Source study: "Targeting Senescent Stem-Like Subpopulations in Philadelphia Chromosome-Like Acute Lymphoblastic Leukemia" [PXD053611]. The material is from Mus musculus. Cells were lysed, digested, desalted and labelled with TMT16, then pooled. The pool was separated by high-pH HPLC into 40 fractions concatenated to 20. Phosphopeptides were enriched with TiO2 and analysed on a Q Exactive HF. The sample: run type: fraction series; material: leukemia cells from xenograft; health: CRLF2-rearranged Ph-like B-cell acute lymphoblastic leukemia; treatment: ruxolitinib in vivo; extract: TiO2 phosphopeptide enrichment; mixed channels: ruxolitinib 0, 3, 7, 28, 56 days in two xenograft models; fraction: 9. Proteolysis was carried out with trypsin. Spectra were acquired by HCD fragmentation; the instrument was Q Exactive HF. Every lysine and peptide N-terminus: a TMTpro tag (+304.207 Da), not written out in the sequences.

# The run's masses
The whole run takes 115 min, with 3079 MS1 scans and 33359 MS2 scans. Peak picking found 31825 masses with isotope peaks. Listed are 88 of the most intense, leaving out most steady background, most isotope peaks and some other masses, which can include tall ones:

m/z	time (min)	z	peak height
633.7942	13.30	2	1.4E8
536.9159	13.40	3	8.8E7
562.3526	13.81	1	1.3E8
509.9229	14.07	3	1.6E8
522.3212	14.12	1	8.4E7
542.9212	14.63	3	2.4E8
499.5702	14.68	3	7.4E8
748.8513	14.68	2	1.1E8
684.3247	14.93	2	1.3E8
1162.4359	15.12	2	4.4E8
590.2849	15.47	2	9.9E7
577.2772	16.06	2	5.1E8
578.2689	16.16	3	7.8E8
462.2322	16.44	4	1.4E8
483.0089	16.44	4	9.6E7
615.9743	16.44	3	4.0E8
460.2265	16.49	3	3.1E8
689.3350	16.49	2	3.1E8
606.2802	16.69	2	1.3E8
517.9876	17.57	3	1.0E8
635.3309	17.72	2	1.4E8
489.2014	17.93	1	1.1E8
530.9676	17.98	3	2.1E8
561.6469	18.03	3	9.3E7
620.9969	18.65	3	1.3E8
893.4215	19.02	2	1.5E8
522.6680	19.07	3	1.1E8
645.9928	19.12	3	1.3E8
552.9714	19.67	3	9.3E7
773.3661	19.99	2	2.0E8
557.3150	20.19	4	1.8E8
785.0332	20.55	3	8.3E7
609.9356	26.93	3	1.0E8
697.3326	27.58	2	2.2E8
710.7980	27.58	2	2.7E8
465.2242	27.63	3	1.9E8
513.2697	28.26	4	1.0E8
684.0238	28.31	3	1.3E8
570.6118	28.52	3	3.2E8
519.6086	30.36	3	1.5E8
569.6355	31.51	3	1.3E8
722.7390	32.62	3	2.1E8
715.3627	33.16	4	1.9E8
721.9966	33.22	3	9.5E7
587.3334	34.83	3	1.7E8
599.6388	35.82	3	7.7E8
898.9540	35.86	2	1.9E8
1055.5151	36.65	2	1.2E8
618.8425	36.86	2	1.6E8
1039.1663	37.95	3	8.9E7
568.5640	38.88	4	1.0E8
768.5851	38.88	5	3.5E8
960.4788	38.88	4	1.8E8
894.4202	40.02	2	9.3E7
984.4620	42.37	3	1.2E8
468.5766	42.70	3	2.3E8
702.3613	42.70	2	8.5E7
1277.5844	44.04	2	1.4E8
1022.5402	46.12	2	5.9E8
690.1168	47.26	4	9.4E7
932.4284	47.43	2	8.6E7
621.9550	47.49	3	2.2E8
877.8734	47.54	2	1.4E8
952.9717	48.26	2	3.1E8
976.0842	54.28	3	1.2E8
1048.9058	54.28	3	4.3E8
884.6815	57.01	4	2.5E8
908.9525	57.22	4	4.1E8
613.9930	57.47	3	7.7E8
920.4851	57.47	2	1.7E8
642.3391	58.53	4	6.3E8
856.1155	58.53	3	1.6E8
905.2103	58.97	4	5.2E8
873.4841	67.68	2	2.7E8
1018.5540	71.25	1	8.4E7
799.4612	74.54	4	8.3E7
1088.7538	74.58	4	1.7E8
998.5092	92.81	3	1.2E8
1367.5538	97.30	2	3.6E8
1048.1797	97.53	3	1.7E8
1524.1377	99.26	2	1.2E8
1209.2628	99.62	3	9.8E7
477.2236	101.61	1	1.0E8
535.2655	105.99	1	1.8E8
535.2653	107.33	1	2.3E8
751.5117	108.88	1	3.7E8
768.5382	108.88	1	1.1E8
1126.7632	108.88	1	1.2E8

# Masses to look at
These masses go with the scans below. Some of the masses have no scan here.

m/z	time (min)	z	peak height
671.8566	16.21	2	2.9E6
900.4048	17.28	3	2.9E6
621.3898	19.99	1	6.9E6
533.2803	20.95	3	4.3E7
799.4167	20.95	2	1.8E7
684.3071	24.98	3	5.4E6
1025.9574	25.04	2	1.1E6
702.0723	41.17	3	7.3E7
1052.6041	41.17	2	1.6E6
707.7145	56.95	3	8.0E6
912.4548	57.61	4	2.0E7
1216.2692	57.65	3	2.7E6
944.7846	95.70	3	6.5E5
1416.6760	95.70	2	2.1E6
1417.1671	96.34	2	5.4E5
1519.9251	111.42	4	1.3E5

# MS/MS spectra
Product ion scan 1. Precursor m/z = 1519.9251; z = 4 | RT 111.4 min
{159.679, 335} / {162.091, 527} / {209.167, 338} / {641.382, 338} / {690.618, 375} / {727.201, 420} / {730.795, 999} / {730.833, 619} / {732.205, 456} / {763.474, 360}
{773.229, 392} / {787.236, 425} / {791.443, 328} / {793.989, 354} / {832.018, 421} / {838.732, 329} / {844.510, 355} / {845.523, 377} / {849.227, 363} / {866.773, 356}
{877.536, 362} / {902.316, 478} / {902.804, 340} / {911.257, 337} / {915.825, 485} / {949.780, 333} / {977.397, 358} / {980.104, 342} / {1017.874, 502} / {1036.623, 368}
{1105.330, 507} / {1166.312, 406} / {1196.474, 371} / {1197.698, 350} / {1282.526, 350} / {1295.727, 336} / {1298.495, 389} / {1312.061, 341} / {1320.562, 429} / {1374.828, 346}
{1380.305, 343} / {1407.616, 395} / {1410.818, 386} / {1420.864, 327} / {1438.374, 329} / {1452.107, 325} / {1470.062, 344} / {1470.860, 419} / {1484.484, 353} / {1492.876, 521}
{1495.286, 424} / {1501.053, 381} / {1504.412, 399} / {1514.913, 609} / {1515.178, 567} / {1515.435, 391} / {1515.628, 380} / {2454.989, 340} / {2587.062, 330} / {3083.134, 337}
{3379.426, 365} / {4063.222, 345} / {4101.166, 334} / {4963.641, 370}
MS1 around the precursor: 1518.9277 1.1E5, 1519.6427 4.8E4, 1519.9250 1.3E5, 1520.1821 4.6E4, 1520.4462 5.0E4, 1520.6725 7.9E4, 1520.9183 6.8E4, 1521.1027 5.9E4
Fragment annotation: none made
Sequence: no peptide assigned

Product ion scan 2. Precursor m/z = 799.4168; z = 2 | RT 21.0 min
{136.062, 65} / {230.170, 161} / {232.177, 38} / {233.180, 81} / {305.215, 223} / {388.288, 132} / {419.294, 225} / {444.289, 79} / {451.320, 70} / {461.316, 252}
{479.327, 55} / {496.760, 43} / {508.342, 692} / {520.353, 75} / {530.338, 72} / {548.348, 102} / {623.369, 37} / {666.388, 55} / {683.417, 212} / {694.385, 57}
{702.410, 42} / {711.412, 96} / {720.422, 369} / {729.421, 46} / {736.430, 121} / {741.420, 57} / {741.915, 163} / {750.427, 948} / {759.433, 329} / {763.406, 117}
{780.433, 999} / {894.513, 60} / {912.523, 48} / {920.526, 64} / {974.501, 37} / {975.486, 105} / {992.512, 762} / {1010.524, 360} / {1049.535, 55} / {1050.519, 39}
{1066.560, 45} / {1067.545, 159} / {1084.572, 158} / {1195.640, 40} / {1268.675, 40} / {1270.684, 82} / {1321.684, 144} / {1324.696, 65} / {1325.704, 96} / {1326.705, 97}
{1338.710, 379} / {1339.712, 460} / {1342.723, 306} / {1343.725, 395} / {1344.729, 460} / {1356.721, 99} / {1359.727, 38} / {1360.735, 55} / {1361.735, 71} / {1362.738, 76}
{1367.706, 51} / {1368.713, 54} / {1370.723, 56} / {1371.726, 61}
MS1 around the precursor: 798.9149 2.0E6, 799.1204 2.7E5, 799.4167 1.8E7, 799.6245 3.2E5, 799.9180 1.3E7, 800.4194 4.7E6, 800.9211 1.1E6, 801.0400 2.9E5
Fragment annotation: 451.320 y1; 508.342 y2; 623.369 y3; 720.422 y4; 461.316 b1; 548.348 b2; 711.412 b3; 702.410 y4-18; 530.338 b2-18; 694.385 b3-17; 780.433 b4-98; 992.512 b6-98; 496.760 b6-98^2+; 1049.535 b7-98; 520.353 a2; 683.417 a3; 750.427 precursor-98^2+; 305.215 whole tag
Sequence: RSYS(ph)PDGK [0.99]

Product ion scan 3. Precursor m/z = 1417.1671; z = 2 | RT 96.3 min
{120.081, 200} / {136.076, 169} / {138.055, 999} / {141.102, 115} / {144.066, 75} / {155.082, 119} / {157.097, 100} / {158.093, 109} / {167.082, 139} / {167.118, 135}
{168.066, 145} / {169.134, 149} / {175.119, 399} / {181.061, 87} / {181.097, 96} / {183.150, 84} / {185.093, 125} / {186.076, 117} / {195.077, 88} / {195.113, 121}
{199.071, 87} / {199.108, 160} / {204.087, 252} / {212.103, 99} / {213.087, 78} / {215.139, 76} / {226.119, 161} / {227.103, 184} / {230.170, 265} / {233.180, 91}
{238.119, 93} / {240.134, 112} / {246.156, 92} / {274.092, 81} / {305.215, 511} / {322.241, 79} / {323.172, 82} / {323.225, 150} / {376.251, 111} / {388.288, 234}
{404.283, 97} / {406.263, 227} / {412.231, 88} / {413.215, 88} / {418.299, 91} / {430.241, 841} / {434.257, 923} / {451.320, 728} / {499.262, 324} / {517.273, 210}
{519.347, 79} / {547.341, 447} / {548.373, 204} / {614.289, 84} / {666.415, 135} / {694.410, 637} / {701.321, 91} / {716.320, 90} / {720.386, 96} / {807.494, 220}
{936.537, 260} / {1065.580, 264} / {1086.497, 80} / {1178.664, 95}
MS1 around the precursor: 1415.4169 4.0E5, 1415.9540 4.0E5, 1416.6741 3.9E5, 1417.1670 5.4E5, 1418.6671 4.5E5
Fragment annotation: 175.119 y1; 246.156 y2; 430.241 y4; 434.257 b1; 547.341 b2; 694.410 b3; 807.494 b4; 936.537 b5; 1065.580 b6; 1178.664 b7; 158.093 y1-17; 412.231 y4-18; 413.215 y4-17; 499.262 y5-98; 614.289 y6-98; 701.321 y7-98; 406.263 a1; 519.347 a2; 666.415 a3; 157.097 int. PS-28; 167.082 int. PS-18; 185.093 int. PS; 120.081 imm F; 305.215 whole tag
Sequence: ELFIEEIQAGSQGQAGASDS(ph)PSAR at M+1 [0.75]; or ELFIEEIQAGSQGQAGAS(ph)DSPSAR at M+1 [0.05]

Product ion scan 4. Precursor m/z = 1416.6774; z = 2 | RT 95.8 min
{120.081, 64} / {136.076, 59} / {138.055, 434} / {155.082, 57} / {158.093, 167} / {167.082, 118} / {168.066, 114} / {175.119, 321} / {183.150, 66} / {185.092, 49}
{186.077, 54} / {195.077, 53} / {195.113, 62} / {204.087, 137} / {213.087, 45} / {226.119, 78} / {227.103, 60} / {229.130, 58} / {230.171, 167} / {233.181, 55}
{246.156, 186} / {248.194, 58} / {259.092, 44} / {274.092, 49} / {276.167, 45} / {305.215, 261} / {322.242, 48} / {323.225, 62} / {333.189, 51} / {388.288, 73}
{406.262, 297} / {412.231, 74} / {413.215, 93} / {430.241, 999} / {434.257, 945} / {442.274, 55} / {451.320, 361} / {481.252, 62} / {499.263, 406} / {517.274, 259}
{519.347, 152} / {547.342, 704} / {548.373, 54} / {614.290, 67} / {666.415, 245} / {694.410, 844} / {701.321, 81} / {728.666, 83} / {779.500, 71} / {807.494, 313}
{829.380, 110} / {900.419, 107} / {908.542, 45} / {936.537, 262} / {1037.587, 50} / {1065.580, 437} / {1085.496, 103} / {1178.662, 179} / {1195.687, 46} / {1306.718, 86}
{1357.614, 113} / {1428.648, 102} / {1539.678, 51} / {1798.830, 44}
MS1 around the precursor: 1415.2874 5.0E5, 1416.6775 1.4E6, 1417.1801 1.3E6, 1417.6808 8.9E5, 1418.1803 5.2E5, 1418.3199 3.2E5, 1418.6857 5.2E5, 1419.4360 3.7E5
Fragment annotation: 175.119 y1; 246.156 y2; 333.189 y3; 430.241 y4; 434.257 b1; 547.342 b2; 694.410 b3; 807.494 b4; 936.537 b5; 1065.580 b6; 1178.662 b7; 1306.718 b8; 158.093 y1-17; 229.130 y2-17; 412.231 y4-18; 413.215 y4-17; 499.263 y5-98; 614.290 y6-98; 701.321 y7-98; 829.380 y9-98; 900.419 y10-98; 1085.496 y12-98; 1357.614 y15-98; 1428.648 y16-98; 1798.830 y19-98; 406.262 a1; 519.347 a2; 666.415 a3; 779.500 a4; 908.542 a5; 1037.587 a6; 167.082 int. PS-18; 185.092 int. PS; 259.092 int. EE; 120.081 imm F; 305.215 whole tag
Sequence: ELFIEEIQAGSQGQAGASDS(ph)PSAR [0.95]; or ELFIEEIQAGSQGQAGAS(ph)DSPSAR [0.05]

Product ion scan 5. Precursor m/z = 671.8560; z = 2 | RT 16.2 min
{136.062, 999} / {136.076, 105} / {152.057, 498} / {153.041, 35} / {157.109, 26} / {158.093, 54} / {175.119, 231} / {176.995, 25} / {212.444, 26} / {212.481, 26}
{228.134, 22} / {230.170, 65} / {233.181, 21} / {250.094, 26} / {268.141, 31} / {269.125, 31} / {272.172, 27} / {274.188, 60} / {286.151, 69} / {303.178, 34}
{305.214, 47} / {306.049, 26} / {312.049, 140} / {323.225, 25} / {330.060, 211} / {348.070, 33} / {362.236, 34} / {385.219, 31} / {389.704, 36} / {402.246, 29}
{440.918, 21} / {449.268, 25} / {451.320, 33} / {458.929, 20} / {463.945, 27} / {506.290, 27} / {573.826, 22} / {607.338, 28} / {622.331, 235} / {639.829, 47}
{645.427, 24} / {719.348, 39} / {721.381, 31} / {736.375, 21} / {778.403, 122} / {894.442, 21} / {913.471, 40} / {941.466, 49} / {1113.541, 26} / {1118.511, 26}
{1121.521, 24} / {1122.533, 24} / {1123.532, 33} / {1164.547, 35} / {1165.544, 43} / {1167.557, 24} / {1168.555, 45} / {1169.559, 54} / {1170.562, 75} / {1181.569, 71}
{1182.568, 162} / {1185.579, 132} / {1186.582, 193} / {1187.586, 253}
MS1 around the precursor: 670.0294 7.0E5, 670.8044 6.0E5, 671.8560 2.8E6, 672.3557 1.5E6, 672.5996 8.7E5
Fragment annotation: 175.119 y1; 303.178 y2; 402.246 y3; 622.331 y5; 736.375 y6; 894.442 y8; 362.236 b1; 449.268 b2; 506.290 b3; 607.338 b4; 721.381 b5; 778.403 b6; 941.466 b7; 157.109 y1-18; 158.093 y1-17; 286.151 y2-17; 385.219 y3-17; 719.348 y6-17; 913.471 a7; 136.076 imm Y; 305.214 whole tag
Sequence: GSGTNGYVQR [0.99]

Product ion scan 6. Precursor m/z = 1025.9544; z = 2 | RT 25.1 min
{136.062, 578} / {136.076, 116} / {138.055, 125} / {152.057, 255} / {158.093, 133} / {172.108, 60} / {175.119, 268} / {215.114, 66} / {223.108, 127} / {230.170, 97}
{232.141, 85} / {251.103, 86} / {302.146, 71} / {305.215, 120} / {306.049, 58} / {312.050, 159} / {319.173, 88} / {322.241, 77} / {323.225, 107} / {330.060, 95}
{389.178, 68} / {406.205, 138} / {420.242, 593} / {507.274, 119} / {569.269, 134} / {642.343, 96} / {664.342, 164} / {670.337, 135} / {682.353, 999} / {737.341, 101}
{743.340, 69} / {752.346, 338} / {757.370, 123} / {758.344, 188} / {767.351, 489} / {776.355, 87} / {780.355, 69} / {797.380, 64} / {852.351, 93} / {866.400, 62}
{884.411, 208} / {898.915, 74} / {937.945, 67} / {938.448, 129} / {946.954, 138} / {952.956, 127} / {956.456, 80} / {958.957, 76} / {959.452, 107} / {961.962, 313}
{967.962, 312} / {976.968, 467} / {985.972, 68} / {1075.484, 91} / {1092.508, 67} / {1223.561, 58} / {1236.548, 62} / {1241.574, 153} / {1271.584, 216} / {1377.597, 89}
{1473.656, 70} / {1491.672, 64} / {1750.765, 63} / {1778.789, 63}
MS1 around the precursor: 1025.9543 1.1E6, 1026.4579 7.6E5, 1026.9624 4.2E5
Fragment annotation: 175.119 y1; 232.141 y2; 319.173 y3; 406.205 y4; 569.269 y5; 682.353 y6; 797.380 y7; 884.411 y8; 420.242 b1; 507.274 b2; 670.337 b3; 757.370 b4; 158.093 y1-17; 215.114 y2-17; 302.146 y3-17; 389.178 y4-17; 664.342 y6-18; 780.355 y7-17; 866.400 y8-18; 767.351 y14-98^2+; 1271.584 b9-98; 642.343 a3; 976.968 precursor-98^2+; 223.108 int. SY-28; 251.103 int. SY; 136.076 imm Y; 305.215 whole tag
Sequence: DSYSS(ph)SRSDLYSSGR [0.45]; or DSYSSS(ph)RSDLYSSGR [0.40]; or DSYSSSRS(ph)DLYSSGR [0.10]

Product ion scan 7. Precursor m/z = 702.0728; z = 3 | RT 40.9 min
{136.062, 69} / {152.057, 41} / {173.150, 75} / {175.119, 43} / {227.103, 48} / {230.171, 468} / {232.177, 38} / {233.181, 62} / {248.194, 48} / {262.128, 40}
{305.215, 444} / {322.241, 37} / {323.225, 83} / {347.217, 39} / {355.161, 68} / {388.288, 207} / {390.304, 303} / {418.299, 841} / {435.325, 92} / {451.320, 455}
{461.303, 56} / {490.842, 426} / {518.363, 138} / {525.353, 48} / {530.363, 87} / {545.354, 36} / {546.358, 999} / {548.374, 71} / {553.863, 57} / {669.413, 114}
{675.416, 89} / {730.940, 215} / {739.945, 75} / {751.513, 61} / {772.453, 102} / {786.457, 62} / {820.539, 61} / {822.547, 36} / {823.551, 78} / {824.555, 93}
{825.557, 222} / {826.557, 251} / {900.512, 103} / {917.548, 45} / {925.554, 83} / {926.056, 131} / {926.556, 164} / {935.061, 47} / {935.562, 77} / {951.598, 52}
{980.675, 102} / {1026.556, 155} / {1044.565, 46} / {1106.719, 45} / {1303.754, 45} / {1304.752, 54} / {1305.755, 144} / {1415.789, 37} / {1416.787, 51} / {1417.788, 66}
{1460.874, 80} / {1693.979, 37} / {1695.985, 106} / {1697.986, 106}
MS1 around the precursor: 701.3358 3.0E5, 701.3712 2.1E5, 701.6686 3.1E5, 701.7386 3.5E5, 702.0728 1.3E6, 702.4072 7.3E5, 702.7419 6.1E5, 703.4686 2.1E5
Fragment annotation: 451.320 y1; 980.675 y3; 490.842 y3^2+; 418.299 b1; 546.358 b2; 772.453 b4; 900.512 b5; 525.353 y4-98^2+; 1106.719 y5-98; 553.863 y5-98^2+; 1460.874 y8-98; 730.940 y8-98^2+; 1026.556 b7-98; 390.304 a1; 518.363 a2; 669.413 precursor-98^3+; 227.103 int. PE; 355.161 int. QPE; 530.363 int. PK; 305.215 whole tag
Sequence: LQPEQGS(ph)PKK [0.99]

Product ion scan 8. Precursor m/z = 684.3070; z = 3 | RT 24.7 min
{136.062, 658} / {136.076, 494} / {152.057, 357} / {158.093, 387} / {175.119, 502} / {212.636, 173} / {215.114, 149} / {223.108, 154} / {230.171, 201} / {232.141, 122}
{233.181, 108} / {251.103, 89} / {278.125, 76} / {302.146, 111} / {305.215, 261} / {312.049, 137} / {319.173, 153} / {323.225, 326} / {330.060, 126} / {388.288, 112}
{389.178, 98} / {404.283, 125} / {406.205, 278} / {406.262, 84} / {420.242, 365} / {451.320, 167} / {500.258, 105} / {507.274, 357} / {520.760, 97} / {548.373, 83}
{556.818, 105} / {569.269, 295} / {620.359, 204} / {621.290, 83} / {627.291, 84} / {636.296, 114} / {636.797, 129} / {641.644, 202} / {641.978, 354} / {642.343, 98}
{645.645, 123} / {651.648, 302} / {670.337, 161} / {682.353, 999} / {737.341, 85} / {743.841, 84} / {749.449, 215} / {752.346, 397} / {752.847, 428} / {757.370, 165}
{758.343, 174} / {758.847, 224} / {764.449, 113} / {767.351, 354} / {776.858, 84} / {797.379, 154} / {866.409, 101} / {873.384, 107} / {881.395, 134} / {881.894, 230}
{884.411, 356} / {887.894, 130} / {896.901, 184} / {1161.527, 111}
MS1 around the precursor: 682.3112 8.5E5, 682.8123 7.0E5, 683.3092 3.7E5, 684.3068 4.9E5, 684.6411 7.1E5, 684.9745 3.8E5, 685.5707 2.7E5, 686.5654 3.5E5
Fragment annotation: 175.119 y1; 232.141 y2; 319.173 y3; 406.205 y4; 569.269 y5; 682.353 y6; 797.379 y7; 884.411 y8; 520.760 y9^2+; 420.242 b1; 507.274 b2; 670.337 b3; 757.370 b4; 158.093 y1-17; 215.114 y2-17; 302.146 y3-17; 389.178 y4-17; 866.409 y8-18; 767.351 y14-98^2+; 636.296 b9-98^2+; 642.343 a3; 651.648 precursor-98^3+; 223.108 int. SY-28; 251.103 int. SY; 136.076 imm Y; 305.215 whole tag; 636.797 b9-98^2+ M+1
Sequence: DSYSSS(ph)RSDLYSSGR [0.50]; or DSYSS(ph)SRSDLYSSGR [0.40]

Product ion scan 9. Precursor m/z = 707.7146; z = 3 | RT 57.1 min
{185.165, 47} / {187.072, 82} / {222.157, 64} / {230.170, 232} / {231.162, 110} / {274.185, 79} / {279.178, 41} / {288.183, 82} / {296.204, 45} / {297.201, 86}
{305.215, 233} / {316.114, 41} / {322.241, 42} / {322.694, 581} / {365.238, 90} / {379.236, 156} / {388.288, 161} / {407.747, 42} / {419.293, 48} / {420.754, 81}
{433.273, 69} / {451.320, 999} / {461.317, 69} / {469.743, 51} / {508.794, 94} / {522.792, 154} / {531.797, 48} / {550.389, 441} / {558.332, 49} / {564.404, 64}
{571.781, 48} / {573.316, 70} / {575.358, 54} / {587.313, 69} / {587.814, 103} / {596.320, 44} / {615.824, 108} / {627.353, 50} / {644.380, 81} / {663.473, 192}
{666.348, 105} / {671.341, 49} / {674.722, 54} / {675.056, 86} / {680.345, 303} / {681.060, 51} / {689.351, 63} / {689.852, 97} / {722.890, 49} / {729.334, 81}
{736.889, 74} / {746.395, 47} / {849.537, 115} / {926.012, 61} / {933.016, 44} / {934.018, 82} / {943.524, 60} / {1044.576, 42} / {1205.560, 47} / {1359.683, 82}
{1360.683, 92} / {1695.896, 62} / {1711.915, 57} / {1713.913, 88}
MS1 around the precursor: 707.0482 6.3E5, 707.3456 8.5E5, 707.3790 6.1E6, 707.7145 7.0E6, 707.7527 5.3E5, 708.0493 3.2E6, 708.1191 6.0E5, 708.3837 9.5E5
Fragment annotation: 451.320 y1; 550.389 y2; 663.473 y3; 849.537 y5; 461.317 b1; 231.162 b1^2+; 575.358 b2; 288.183 b2^2+; 571.781 b7^2+; 729.334 b10^2+; 558.332 b2-17; 279.178 b2-18^2+; 644.380 b3-98; 322.694 b3-98^2+; 379.236 b4-98^2+; 469.743 b5-18^2+; 1044.576 b7-98; 522.792 b7-98^2+; 587.313 b8-98^2+; 615.824 b9-98^2+; 1359.683 b10-98; 680.345 b10-98^2+; 736.889 b11-98^2+; 674.722 precursor-98^3+; 187.072 int. GE; 316.114 int. GEE; 305.215 whole tag; 587.814 b8-98^2+ M+1; 675.056 precursor-98^3+ M+1; 1360.683 b10-98 M+1
Sequence: RNS(ph)LTGEEGELVK at M+1 [0.90]

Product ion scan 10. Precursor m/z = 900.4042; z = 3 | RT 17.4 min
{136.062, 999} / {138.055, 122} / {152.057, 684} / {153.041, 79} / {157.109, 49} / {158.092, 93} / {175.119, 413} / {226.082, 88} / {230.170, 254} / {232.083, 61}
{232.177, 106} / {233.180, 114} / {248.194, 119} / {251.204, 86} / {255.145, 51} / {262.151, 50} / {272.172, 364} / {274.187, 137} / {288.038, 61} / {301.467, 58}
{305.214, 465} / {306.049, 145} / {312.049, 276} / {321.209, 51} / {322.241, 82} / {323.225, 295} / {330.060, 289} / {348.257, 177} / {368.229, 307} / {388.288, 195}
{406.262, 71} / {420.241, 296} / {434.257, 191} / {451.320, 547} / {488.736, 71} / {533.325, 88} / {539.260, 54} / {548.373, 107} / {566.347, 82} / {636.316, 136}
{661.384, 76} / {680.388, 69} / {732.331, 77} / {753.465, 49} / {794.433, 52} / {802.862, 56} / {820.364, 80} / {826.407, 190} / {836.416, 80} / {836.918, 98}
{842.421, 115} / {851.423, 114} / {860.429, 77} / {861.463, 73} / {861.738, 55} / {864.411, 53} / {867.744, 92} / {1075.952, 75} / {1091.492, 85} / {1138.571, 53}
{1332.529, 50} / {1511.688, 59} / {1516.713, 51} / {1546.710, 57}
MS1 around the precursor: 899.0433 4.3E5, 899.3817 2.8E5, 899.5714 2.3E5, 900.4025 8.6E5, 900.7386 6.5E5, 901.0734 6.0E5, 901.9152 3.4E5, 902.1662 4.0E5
Fragment annotation: 451.320 y1; 566.347 y2; 680.388 y3; 794.433 y4; 1138.571 y8; 420.241 b1; 636.316 b3; 1091.492 y18-98^2+; 820.364 b5-98; 488.736 b6-98^2+; 732.331 b11-98^2+; 1075.952 b18-98^2+; 867.744 precursor-98^3+; 305.214 whole tag
Sequence: DTDS(ph)DREAGTETGGENNDK [0.95]

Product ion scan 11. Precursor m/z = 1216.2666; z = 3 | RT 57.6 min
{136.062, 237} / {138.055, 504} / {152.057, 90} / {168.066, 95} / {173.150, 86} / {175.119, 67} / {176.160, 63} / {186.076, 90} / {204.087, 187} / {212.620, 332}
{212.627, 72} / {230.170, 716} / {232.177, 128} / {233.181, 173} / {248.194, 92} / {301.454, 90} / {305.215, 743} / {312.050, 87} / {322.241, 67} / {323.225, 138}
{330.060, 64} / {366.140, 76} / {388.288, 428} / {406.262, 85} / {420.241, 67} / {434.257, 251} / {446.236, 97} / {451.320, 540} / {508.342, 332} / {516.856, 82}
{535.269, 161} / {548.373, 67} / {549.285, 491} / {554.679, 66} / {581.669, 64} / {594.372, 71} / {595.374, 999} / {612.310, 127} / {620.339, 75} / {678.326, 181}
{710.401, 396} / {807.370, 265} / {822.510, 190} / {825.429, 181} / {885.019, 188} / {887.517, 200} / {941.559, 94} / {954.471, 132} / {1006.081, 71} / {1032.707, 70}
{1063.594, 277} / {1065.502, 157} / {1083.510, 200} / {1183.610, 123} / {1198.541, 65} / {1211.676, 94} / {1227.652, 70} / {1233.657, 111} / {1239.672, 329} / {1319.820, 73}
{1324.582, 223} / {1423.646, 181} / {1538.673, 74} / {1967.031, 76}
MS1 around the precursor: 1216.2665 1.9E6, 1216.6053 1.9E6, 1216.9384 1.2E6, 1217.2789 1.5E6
Fragment annotation: 451.320 y1; 508.342 y2; 595.374 y3; 710.401 y4; 825.429 y5; 954.471 y6; 1083.510 y7; 1198.541 y8; 434.257 b1; 549.285 b2; 678.326 b3; 807.370 b4; 1239.672 b5; 620.339 b5^2+; 885.019 b7^2+; 941.559 b8^2+; 1006.081 b9^2+; 1063.594 b10^2+; 1065.502 y7-18; 1324.582 y10-98; 1423.646 y11-98; 1538.673 y12-98; 1233.657 b14-98^2+; 406.262 a1; 1211.676 a5; 1183.610 precursor-98^3+; 887.517 int. PKIED; 305.215 whole tag
Sequence: EDEEKPKIEDVGS(ph)DEEDDSGK [0.90]

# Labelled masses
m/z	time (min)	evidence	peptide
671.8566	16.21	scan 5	GSGTNGYVQR
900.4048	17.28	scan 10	DTDS(ph)DREAGTETGGENNDK
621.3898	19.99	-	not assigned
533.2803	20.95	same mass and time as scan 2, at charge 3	RSYS(ph)PDGK
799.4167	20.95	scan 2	RSYS(ph)PDGK
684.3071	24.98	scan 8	DSYSSS(ph)RSDLYSSGR (site uncertain)
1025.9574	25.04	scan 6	DSYSS(ph)SRSDLYSSGR (site uncertain)
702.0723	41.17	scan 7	LQPEQGS(ph)PKK
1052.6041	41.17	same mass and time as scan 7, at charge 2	LQPEQGS(ph)PKK
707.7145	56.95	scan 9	RNS(ph)LTGEEGELVK at M+1
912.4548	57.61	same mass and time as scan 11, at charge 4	EDEEKPKIEDVGS(ph)DEEDDSGK
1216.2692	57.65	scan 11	EDEEKPKIEDVGS(ph)DEEDDSGK
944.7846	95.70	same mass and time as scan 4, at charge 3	ELFIEEIQAGSQGQAGASDS(ph)PSAR (site uncertain)
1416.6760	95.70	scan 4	ELFIEEIQAGSQGQAGASDS(ph)PSAR (site uncertain)
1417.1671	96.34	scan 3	ELFIEEIQAGSQGQAGASDS(ph)PSAR at M+1 (uncertain)
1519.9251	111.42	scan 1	not assigned